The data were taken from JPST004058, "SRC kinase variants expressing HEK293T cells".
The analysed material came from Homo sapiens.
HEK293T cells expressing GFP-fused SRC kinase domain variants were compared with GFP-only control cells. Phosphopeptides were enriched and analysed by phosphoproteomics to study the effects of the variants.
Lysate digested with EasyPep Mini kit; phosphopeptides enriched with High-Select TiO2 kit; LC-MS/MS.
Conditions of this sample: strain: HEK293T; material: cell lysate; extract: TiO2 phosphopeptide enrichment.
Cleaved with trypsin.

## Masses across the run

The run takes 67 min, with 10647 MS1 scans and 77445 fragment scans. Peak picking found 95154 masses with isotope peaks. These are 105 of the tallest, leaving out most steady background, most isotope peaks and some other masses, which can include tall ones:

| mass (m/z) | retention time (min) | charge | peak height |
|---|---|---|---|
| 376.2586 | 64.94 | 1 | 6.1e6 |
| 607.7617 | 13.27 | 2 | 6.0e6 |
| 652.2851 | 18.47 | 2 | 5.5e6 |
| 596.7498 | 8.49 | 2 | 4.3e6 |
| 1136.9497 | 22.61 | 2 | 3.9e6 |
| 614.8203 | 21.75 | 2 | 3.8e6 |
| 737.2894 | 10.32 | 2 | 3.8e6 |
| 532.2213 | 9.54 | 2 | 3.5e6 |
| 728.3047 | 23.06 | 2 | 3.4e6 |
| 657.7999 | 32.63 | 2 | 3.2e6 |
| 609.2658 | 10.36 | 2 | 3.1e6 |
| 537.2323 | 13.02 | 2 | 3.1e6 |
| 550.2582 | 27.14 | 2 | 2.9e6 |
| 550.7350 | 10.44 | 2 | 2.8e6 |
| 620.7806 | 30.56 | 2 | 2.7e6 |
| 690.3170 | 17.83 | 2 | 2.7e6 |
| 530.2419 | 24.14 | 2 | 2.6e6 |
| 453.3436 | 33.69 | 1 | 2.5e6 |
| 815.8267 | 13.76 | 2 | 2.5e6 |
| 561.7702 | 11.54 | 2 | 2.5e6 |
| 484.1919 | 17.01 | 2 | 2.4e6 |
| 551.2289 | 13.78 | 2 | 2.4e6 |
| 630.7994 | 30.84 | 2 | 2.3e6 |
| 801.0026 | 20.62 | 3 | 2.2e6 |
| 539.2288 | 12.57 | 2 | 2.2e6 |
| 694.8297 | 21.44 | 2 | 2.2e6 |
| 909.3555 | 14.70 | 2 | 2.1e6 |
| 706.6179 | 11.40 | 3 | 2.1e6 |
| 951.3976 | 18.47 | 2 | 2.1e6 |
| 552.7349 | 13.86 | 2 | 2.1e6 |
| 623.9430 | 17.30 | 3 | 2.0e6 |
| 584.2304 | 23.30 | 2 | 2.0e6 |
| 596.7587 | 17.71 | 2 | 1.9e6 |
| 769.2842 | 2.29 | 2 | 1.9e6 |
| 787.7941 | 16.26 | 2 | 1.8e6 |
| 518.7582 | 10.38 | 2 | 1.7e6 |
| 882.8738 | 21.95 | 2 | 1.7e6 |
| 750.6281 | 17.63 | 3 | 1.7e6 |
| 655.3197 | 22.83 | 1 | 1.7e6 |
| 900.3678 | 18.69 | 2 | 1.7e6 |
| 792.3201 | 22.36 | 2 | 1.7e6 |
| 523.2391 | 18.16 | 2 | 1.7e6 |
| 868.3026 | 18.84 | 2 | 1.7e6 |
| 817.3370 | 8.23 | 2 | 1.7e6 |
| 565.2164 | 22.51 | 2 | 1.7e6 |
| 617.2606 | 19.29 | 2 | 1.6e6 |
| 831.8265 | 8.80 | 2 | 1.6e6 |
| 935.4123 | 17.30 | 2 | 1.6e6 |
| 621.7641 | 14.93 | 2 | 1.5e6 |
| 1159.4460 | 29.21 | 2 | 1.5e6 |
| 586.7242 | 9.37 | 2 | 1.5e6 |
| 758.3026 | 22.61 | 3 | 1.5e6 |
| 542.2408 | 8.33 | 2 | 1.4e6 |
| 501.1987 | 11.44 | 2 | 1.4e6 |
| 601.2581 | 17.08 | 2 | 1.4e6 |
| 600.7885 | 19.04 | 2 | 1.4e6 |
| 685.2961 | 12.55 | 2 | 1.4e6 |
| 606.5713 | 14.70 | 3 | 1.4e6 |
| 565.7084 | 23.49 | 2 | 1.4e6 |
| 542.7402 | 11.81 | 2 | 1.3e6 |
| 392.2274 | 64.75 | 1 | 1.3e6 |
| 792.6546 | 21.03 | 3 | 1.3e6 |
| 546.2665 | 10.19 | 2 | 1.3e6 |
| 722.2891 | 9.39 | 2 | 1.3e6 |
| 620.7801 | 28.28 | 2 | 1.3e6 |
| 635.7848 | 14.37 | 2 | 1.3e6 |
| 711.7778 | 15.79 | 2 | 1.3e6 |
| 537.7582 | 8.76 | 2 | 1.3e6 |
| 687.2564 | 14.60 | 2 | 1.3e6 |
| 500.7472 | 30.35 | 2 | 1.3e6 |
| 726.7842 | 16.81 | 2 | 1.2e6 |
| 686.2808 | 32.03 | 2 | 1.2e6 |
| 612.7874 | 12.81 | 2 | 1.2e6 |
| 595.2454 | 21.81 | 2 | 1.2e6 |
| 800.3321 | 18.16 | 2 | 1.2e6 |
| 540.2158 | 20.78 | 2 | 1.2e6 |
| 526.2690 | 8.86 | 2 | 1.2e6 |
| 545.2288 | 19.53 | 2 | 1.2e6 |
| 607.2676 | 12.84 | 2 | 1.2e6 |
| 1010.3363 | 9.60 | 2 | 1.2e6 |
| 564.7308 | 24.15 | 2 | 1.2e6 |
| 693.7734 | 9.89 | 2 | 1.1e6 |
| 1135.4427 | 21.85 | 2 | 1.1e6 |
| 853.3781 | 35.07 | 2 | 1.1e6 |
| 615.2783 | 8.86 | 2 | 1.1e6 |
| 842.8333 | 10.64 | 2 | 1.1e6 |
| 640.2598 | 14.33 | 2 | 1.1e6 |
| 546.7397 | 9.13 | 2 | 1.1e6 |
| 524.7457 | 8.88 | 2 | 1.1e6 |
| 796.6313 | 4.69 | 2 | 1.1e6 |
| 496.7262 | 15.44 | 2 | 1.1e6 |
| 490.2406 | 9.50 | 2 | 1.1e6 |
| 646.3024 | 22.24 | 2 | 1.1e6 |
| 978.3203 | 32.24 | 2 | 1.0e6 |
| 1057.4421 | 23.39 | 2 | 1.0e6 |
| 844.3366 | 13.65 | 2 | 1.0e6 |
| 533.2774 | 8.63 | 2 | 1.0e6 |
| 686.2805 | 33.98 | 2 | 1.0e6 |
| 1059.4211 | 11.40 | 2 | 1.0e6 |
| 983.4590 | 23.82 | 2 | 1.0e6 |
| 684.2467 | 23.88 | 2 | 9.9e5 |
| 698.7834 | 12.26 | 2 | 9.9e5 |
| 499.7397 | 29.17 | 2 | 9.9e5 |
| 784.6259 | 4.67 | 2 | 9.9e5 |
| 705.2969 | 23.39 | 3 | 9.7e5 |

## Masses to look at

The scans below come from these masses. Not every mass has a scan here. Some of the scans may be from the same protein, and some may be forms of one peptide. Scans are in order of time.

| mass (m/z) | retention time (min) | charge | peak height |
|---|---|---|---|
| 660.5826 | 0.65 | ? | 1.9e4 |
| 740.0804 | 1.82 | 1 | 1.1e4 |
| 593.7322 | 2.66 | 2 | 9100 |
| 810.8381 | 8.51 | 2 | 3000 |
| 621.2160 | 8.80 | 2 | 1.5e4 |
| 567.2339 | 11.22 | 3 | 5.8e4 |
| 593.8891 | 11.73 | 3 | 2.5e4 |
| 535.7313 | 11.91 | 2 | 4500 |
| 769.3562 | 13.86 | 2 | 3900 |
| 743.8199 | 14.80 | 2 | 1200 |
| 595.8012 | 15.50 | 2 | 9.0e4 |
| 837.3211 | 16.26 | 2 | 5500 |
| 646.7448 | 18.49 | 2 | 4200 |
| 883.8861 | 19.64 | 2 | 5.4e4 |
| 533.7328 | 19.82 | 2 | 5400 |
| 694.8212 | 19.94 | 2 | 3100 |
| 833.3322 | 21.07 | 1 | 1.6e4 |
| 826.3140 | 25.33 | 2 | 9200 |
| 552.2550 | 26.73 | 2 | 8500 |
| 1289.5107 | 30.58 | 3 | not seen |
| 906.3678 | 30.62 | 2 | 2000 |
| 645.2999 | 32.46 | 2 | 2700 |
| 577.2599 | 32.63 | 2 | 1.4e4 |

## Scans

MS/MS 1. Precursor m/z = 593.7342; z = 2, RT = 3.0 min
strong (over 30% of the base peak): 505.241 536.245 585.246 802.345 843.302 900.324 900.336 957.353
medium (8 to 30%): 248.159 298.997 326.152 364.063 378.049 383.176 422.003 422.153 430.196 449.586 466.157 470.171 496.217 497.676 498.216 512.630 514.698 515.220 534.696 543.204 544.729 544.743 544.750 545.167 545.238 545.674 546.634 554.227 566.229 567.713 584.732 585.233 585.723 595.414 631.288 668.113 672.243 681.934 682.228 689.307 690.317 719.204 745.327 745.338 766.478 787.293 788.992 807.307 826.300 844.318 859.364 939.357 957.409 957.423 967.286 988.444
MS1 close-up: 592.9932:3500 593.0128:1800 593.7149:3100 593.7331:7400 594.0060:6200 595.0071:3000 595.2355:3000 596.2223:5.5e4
Plausible peptides:
#1 TGAGGGGGS(+79.97)PC(+57.02)TK [99%]
Ions assigned: 248.159 y2+ | 505.241 y4+ | 672.243 y5+ | 843.302 y8+ | 422.153 y8++ | 900.324 y9+ | 957.353 y10+ | 514.698 y11++ | 543.204 y12++ | 515.220 b8+ | 631.288 y6-H3PO4+ | 745.327 y8-H3PO4+ | 802.345 y9-H3PO4+ | 859.364 y10-H3PO4+ | 470.171 y10-H2O++ | 534.696 y12-NH3++ | 544.743 parent-H3PO4++ | 584.732 parent-H2O++ | 585.233 parent-H2O++ M+1

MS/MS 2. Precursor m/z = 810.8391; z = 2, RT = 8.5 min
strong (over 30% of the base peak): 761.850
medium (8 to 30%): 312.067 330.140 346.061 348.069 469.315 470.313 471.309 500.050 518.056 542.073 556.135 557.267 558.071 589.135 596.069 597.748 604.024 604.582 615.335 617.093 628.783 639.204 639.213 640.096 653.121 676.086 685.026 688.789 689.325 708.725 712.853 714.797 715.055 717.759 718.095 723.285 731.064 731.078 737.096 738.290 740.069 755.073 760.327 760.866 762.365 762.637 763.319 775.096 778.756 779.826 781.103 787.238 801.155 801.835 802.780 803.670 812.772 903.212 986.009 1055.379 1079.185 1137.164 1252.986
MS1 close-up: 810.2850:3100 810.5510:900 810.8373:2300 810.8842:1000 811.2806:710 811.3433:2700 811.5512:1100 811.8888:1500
Plausible peptides:
#1 RAS(+79.97)EDTTSGS(+79.97)PPKK [35%]
#2 RAS(+79.97)EDTTS(+79.97)GSPPKK [10%]
#3 RAS(+79.97)EDT(+79.97)TSGSPPKK [5%]
The fragments leave the site open.
Ions assigned (first sequence): 469.315 y4+ | 639.213 b5+ | 762.365 y7-H2O+ | 688.789 b13-H3PO4++ | 761.850 parent-H3PO4++ | 801.835 parent-H2O++

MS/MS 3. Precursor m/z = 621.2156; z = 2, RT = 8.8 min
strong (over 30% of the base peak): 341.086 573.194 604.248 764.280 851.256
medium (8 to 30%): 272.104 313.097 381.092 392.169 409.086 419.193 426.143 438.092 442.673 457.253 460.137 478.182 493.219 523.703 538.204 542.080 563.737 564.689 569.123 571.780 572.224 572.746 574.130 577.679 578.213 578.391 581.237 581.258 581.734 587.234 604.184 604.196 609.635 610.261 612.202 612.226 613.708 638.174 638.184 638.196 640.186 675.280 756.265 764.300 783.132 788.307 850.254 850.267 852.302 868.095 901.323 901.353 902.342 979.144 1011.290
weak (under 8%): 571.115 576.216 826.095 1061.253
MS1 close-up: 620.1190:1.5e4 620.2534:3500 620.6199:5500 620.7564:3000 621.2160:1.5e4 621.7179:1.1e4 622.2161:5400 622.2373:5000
Plausible peptides:
#1 PY(+79.97)HC(+57.02)PDC(+57.02)GR [98%]
Ions assigned: 392.169 y3+ | 604.248 y5+ | 764.280 y6+ | 901.353 y7+ | 341.086 b2+ | 638.184 b4+ | 850.254 b6+ | 460.137 b3-H2O+ | 313.097 a2+ | 572.224 parent-H3PO4++ | 612.202 parent-H2O++ | 638.174 int Y(+79.97)HC(+57.02)P

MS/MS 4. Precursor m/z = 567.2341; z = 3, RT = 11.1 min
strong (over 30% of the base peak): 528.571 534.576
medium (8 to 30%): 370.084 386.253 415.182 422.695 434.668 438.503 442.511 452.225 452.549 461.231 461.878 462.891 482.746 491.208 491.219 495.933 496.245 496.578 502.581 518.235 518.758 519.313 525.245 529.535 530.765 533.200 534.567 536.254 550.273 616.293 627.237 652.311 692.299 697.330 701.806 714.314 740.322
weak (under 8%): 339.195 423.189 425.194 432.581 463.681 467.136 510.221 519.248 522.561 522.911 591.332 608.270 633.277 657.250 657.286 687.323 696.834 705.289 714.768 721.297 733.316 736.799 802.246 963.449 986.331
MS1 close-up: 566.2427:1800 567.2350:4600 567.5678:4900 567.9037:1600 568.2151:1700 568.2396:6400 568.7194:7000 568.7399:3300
Plausible peptides:
#1 LSGEHSES(+79.97)ST(+79.97)PRPR [30%]
#2 LSGEHSESS(+79.97)T(+79.97)PRPR [25%]
#3 LSGEHSES(+79.97)S(+79.97)TPRPR [15%]
#4 LSGEHS(+79.97)ESST(+79.97)PRPR [5%]
The fragments leave the site open.
Ions assigned (first sequence): 657.250 y10++ | 529.535 y13+++ | 740.322 b7+ | 714.768 b12++ | 608.270 y10-H3PO4++ | 714.314 b13-H3PO4++ | 534.576 parent-H3PO4+++

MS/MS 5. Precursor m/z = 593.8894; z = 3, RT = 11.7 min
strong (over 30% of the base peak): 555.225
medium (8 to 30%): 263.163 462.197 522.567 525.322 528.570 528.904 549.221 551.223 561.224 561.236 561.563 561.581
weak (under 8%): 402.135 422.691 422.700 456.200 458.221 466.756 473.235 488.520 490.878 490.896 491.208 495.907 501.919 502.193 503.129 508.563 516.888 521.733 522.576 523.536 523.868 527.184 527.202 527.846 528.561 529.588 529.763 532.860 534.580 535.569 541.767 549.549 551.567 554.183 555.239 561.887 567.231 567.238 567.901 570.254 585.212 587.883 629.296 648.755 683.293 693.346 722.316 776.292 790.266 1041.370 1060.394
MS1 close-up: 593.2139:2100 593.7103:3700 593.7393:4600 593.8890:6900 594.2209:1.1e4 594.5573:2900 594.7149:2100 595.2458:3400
Plausible peptides: unidentified

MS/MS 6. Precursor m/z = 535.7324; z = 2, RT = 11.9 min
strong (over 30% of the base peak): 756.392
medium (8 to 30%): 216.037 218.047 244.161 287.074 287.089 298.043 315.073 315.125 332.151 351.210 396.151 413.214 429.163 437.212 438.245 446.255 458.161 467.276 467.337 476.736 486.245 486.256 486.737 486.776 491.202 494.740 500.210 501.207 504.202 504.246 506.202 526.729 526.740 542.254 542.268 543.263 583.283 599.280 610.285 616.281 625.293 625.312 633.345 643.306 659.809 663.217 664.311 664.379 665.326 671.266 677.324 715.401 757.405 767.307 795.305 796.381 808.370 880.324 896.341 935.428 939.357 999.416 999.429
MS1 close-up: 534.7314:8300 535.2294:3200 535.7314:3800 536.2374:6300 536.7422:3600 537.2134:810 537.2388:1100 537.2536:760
Plausible peptides:
#1 AY(+79.97)LTEHEK [99%]
Ions assigned: 413.214 y3+ | 542.254 y4+ | 643.306 y5+ | 756.392 y6+ | 999.416 y7+ | 500.210 y7++ | 315.073 b2+ | 795.305 b6+ | 625.293 y5-H2O+ | 491.202 y7-H2O++ | 287.074 a2+ | 767.307 a6+ | 486.737 parent-H3PO4++ | 526.729 parent-H2O++ | 396.151 int EHE

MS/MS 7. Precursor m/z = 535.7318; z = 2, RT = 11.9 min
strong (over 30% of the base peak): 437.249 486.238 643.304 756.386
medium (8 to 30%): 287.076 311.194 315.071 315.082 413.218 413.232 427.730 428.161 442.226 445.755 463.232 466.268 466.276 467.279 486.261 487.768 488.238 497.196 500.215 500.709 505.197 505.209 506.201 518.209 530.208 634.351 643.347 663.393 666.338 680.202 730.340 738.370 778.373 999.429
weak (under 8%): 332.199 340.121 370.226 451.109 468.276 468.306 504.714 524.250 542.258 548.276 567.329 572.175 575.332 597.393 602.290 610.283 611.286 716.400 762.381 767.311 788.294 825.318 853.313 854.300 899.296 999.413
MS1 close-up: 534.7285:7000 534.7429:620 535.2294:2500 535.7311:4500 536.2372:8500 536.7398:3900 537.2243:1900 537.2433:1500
Same precursor as scan 6 and at about the same time. Recurring here: that scan's b2+, y3+, y4+, y5+, y6+, y7+ and y7++.
Plausible peptides:
#1 AY(+79.97)LTEHEK [99%]
Ions assigned: 413.218 y3+ | 542.258 y4+ | 643.304 y5+ | 756.386 y6+ | 999.413 y7+ | 500.215 y7++ | 315.071 b2+ | 428.161 b3+ | 524.250 y4-H2O+ | 738.370 y6-H2O+ | 287.076 a2+ | 497.196 int TEHE

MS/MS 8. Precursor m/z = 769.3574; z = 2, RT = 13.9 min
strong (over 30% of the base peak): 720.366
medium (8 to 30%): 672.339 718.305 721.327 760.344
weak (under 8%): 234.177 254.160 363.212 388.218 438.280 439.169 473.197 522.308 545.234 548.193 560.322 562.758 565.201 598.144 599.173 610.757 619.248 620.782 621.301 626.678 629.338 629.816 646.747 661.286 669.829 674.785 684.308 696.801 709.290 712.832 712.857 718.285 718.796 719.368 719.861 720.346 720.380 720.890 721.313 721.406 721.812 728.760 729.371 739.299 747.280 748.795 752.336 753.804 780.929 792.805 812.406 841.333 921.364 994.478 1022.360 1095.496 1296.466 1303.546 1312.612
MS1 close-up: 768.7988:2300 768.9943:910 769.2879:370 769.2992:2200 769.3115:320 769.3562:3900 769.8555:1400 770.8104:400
Plausible peptides:
#1 RPGVTGENS(+79.97)NEVAK [75%]
#2 RPGVT(+79.97)GENSNEVAK [15%]
The fragments leave the site open.
Ions assigned (first sequence): 841.333 y7+ | 254.160 b2+ | 629.338 y6-H3PO4+ | 709.290 y6-H2O+ | 994.478 b10-H3PO4+ | 1303.546 b12-NH3+ | 720.366 parent-H3PO4++ | 760.344 parent-H2O++

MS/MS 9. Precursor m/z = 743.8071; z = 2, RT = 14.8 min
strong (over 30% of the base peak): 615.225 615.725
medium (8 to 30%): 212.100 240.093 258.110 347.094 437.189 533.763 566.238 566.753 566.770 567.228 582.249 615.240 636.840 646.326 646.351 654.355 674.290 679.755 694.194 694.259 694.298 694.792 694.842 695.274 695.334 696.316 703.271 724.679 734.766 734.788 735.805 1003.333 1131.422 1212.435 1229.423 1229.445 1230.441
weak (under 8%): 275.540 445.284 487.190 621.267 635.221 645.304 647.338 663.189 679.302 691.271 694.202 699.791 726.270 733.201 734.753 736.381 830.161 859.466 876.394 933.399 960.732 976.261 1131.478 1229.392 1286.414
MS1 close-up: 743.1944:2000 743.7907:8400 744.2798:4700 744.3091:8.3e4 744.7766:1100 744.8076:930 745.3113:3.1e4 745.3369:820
Plausible peptides:
#1 HY(+79.97)SC(+57.02)PTSEGIQK [55%]
#2 HYS(+79.97)C(+57.02)PTSEGIQK [30%]
The fragments leave the site open.
Ions assigned (first sequence): 445.284 y4+ | 859.466 y8+ | 1212.435 b10+ | 734.788 parent-H2O++

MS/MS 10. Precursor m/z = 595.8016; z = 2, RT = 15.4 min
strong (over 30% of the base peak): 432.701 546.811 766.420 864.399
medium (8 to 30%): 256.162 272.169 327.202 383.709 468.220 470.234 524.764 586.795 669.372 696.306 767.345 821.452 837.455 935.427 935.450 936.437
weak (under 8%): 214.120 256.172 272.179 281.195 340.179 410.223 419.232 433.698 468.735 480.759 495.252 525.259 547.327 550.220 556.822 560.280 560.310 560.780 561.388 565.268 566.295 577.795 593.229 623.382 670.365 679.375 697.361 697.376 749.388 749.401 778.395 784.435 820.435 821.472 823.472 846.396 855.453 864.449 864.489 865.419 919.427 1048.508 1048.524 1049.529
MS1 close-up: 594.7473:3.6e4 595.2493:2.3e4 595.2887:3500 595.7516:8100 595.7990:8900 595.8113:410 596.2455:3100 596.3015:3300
Plausible peptides:
#1 AALAPAKES(+79.97)PR [99%]
Ions assigned: 272.169 y2+ | 696.306 y5+ | 767.345 y6+ | 864.399 y7+ | 432.701 y7++ | 935.427 y8+ | 468.220 y8++ | 1048.524 y9+ | 524.764 y9++ | 560.280 y10++ | 256.162 b3+ | 327.202 b4+ | 623.382 b7+ | 919.427 b9+ | 470.234 y4-H3PO4+ | 669.372 y6-H3PO4+ | 766.420 y7-H3PO4+ | 846.396 y7-H2O+ | 383.709 y7-H3PO4++ | 837.455 y8-H3PO4+ | 419.232 y8-H3PO4++ | 821.452 b9-H3PO4+ | 546.811 parent-H3PO4++ | 586.795 parent-H2O++ | 593.229 int PAKES(+79.97)

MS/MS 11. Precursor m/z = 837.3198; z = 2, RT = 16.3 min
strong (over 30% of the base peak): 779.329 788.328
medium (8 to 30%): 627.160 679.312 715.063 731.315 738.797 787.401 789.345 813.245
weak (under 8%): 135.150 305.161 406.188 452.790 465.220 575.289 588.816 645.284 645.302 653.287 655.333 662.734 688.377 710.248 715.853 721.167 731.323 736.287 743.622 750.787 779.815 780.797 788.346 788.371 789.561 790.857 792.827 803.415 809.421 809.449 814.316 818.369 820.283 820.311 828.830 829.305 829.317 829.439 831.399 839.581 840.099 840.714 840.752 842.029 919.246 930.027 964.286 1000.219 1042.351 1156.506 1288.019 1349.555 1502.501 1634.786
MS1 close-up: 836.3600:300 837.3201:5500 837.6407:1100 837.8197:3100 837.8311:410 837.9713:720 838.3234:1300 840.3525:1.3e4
Plausible peptides:
#1 DSS(+79.97)QEEDDIRDER [80%]
#2 DS(+79.97)SQEEDDIRDER [15%]
The fragments leave the site open.
Ions assigned (first sequence): 575.289 y4+ | 688.377 y5+ | 803.415 y6+ | 736.287 y11++ | 779.815 y12++ | 627.160 b5+ | 788.328 parent-H3PO4++

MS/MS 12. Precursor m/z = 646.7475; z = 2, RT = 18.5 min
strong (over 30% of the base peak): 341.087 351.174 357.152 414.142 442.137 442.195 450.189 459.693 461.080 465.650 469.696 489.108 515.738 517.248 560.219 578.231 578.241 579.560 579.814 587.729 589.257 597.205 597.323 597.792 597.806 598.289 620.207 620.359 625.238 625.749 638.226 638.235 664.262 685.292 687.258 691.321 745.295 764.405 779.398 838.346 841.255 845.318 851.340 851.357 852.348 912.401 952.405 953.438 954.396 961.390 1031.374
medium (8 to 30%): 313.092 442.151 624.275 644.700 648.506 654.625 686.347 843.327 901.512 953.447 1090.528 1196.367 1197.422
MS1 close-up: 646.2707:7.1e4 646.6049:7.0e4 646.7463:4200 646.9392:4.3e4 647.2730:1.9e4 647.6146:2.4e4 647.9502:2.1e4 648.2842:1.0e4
Plausible peptides:
#1 PY(+79.97)TC(+57.02)LEC(+57.02)NR [98%]
Ions assigned: 578.231 y4+ | 691.321 y5+ | 851.357 y6+ | 952.405 y7+ | 341.087 b2+ | 442.137 b3+ | 560.219 y4-H2O+ | 313.092 a2+ | 414.142 a3+ | 638.226 parent-NH3++

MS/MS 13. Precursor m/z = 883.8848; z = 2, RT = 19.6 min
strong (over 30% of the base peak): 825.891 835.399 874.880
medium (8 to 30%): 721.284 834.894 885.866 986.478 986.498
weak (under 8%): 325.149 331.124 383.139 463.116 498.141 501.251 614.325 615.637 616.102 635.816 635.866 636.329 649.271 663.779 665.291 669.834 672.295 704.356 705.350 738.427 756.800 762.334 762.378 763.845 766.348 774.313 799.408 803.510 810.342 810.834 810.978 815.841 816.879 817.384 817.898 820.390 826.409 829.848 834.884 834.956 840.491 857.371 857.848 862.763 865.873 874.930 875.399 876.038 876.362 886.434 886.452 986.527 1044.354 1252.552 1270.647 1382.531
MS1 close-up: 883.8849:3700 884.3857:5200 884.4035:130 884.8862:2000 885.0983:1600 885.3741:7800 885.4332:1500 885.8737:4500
Plausible peptides:
#1 ENSSPS(+79.97)VTSANLDHTK [25%]
#2 ENSS(+79.97)PSVTSANLDHTK [10%]
The fragments leave the site open.
Ions assigned (first sequence): 986.498 y9+ | 1252.552 y11+ | 762.334 y14++ | 331.124 b3+ | 1382.531 b13+ | 810.834 b15++ | 669.834 y13-H3PO4++ | 810.342 y15-H2O++ | 834.894 parent-H3PO4++ | 874.880 parent-H2O++

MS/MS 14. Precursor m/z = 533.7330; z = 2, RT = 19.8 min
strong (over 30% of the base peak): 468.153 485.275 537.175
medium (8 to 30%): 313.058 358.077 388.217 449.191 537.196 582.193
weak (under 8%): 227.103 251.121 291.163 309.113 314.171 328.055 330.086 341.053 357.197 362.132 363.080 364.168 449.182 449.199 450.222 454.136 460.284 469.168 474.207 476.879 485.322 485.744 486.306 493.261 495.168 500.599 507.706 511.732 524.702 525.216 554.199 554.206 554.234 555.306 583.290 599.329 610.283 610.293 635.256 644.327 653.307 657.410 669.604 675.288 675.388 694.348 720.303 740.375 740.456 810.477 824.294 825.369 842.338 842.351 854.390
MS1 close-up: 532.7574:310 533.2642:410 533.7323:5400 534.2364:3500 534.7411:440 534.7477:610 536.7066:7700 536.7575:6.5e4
Plausible peptides:
#1 (-17.03)-QIY(+79.97)NPPSGK [99%]
Ions assigned: 291.163 y3+ | 388.217 y4+ | 485.275 y5+ | 842.338 y7+ | 468.153 b3+ | 582.193 b4+ | 554.199 a4+ | 525.216 parent-NH3++ | 358.077 int Y(+79.97)N

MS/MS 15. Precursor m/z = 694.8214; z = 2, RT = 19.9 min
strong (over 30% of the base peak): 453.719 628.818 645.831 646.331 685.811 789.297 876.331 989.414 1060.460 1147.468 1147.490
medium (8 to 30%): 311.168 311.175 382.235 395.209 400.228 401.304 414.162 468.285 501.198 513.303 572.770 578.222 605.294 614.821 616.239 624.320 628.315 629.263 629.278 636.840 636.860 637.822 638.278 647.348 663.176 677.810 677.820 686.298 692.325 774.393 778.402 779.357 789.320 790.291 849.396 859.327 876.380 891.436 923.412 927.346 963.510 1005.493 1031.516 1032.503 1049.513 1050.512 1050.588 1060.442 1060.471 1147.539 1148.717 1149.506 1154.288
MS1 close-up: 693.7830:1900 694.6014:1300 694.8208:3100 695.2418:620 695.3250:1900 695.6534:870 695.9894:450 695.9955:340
Plausible peptides:
#1 LQSALSSSTS(+79.97)AEK [45%]
#2 LQSALSSS(+79.97)TSAEK [20%]
#3 LQSALSSST(+79.97)SAEK [15%]
#4 LQSALSS(+79.97)STSAEK [10%]
The fragments leave the site open.
Ions assigned (first sequence): 789.297 y7+ | 876.331 y8+ | 989.414 y9+ | 1060.460 y10+ | 1147.490 y11+ | 638.278 y12++ | 513.303 b5+ | 774.393 b8+ | 891.436 y9-H3PO4+ | 1049.513 y11-H3PO4+ | 629.278 y12-H2O++ | 311.168 b3-H2O+ | 645.831 parent-H3PO4++ | 685.811 parent-H2O++ | 686.298 parent-NH3++ | 646.331 parent-H3PO4++ M+1

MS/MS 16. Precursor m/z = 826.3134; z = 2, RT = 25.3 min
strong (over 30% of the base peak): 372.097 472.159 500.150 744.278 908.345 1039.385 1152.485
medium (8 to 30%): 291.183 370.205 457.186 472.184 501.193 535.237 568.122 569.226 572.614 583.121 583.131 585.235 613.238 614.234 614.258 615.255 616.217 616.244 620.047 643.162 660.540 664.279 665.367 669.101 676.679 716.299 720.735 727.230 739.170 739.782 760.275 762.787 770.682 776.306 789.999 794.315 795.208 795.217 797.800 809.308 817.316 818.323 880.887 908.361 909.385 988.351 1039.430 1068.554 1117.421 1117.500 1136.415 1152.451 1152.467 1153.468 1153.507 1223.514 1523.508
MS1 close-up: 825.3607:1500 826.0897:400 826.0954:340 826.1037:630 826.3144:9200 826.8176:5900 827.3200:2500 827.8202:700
Plausible peptides:
#1 GAY(+79.97)GALMDEEDEGSK [99%]
Ions assigned: 535.237 y5+ | 664.279 y6+ | 908.345 y8+ | 1039.385 y9+ | 1152.467 y10+ | 1223.514 y11+ | 797.800 y14++ | 372.097 b3+ | 500.150 b5+ | 613.238 b6+ | 744.278 b7+ | 988.351 b9+ | 776.306 y7-NH3+ | 472.159 a5+ | 817.316 parent-H2O++ | 1153.468 y10+ M+1

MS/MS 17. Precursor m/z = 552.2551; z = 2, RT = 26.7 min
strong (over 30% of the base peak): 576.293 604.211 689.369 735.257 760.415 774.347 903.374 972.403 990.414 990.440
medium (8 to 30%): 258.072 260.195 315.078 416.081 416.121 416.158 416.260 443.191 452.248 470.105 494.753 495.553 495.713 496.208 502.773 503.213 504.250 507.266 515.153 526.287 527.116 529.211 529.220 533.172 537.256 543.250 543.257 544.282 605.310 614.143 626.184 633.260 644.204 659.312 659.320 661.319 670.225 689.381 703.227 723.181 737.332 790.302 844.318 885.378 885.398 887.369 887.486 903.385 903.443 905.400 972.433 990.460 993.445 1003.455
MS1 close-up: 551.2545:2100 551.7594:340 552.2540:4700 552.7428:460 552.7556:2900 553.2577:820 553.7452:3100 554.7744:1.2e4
Plausible peptides:
#1 LSEDY(+79.97)GVLK [99%]
Ions assigned: 260.195 y2+ | 659.320 y5+ | 774.347 y6+ | 903.385 y7+ | 990.414 y8+ | 495.713 y8++ | 844.318 b7+ | 885.378 y7-H2O+ | 443.191 y7-H2O++ | 972.403 y8-H2O+ | 670.225 b5-H2O+ | 543.250 parent-H2O++ | 515.153 int DY(+79.97)GV

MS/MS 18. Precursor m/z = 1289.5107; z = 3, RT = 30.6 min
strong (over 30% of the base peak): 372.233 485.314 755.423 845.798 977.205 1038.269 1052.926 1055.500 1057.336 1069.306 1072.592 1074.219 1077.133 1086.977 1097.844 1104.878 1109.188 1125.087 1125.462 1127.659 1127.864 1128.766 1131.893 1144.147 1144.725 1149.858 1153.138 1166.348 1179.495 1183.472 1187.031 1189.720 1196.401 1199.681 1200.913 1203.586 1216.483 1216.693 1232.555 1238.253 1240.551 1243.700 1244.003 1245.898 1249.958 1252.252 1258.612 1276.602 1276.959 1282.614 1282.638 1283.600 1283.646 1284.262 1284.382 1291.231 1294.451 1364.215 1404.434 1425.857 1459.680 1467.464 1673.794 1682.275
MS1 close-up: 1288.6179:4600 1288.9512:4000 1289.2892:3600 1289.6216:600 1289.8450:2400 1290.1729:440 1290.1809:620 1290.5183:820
Plausible peptides: not identified

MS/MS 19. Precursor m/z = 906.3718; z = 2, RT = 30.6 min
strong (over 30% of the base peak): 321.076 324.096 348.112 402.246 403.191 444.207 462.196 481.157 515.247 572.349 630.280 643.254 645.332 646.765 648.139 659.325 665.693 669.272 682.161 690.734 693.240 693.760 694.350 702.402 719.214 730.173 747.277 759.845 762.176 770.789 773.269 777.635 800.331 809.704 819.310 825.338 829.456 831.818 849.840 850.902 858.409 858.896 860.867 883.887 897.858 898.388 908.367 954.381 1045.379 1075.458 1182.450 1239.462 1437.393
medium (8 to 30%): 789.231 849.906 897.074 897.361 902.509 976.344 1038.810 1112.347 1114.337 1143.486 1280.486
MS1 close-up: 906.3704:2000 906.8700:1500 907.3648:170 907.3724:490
Plausible peptides:
#1 YC(+57.02)DY(+79.97)ETAEQGLLNR [70%]
#2 YC(+57.02)DYET(+79.97)AEQGLLNR [20%]
The fragments leave the site open.
Ions assigned (first sequence): 402.246 y3+ | 572.349 y5+ | 829.456 y7+ | 324.096 b2+ | 682.161 b4+ | 1112.347 b8+ | 897.361 parent-H2O++ | 897.858 parent-NH3++

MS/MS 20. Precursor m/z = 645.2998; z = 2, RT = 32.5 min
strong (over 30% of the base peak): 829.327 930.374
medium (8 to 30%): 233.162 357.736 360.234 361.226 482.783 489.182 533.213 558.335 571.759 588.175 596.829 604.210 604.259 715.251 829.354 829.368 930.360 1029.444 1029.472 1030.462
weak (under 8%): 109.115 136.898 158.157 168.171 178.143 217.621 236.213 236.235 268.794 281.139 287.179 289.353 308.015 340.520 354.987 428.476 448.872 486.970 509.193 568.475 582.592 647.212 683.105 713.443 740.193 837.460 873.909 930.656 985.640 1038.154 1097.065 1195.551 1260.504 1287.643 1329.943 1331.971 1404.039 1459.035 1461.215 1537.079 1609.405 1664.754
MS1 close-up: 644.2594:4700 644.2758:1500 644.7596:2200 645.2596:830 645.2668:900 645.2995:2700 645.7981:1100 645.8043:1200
Plausible peptides:
#1 FLVTPQDY(+79.97)AR [99%]
Ions assigned: 489.182 y3+ | 604.210 y4+ | 829.327 y6+ | 930.374 y7+ | 1029.444 y8+ | 571.759 y9++ | 360.234 b3+ | 558.335 b5+ | 715.251 y5-NH3+ | 233.162 a2+

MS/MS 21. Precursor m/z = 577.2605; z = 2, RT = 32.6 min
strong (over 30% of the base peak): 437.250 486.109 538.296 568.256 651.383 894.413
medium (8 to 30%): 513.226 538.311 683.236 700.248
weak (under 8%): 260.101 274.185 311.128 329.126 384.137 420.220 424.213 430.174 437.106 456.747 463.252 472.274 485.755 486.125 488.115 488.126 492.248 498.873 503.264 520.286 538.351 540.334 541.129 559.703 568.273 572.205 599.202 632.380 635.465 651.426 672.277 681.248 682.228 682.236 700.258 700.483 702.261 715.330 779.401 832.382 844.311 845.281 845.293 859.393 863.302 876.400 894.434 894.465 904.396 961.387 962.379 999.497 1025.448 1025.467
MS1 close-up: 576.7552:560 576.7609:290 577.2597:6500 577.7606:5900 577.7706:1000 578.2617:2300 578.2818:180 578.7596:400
Plausible peptides:
#1 QMY(+79.97)ITYVR [99%]
Ions assigned: 274.185 y2+ | 437.250 y3+ | 538.296 y4+ | 651.383 y5+ | 894.413 y6+ | 1025.448 y7+ | 513.226 y7++ | 260.101 b2+ | 420.220 y3-NH3+ | 520.286 y4-H2O+ | 876.400 y6-H2O+ | 486.109 b3-NH3+ | 599.202 b4-NH3+ | 700.248 b5-NH3+ | 863.302 b6-NH3+ | 961.387 b7-H2O+ | 962.379 b7-NH3+ | 568.256 parent-H2O++

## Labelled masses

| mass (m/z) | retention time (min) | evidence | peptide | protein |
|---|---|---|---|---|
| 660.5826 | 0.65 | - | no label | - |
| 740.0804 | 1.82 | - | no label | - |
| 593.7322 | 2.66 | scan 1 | TGAGGGGGS(+79.97)PC(+57.02)TK | HOXD11 |
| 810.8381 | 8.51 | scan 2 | RAS(+79.97)EDTTSGS(+79.97)PPKK (only a guess) | API5, if the peptide is right |
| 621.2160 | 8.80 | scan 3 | PY(+79.97)HC(+57.02)PDC(+57.02)GR | ZNF689 |
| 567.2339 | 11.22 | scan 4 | LSGEHSES(+79.97)ST(+79.97)PRPR (only a guess) | POGZ, if the peptide is right |
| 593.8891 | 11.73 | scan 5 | no label | - |
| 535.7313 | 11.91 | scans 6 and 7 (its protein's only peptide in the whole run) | AY(+79.97)LTEHEK | ZNF260 (rests on one peptide) |
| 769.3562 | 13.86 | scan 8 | RPGVTGENS(+79.97)NEVAK (site uncertain) | POGZ |
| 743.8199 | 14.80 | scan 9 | HY(+79.97)SC(+57.02)PTSEGIQK (site uncertain) | TBC1D2B |
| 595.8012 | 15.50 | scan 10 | AALAPAKES(+79.97)PR | TCOF1 |
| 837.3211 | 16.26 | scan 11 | DSS(+79.97)QEEDDIRDER (site uncertain) | ZNF711 |
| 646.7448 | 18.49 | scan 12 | PY(+79.97)TC(+57.02)LEC(+57.02)NR | ZNF689 |
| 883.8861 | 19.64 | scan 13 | ENSSPS(+79.97)VTSANLDHTK (only a guess) | CCNK, if the peptide is right |
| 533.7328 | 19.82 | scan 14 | (-17.03)-QIY(+79.97)NPPSGK | API5 |
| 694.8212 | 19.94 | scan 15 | LQSALSSSTS(+79.97)AEK (site uncertain) | EI24 |
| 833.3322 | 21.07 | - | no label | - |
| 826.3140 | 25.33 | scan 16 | GAY(+79.97)GALMDEEDEGSK | CHD7 (or a close relative) |
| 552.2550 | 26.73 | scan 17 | LSEDY(+79.97)GVLK | PRDX2 |
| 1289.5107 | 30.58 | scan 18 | no label | - |
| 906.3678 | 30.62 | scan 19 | YC(+57.02)DY(+79.97)ETAEQGLLNR (site uncertain) | ZNF711 |
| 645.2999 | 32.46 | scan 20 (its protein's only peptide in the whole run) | FLVTPQDY(+79.97)AR | CENATAC (rests on one peptide) |
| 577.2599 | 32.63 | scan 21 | QMY(+79.97)ITYVR | NOC2L |

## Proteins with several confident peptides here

- Scans 3 and 12: 2 peptides of Zinc finger protein 689 (ZNF689, Q96CS4). These scans cover residues 232-240 and 288-296 of its 500 residues.
- Scans 11 and 19: 2 peptides of Zinc finger protein 711 (ZNF711, Q9Y462). These scans cover residues 297-309 and 480-493 of its 761 residues.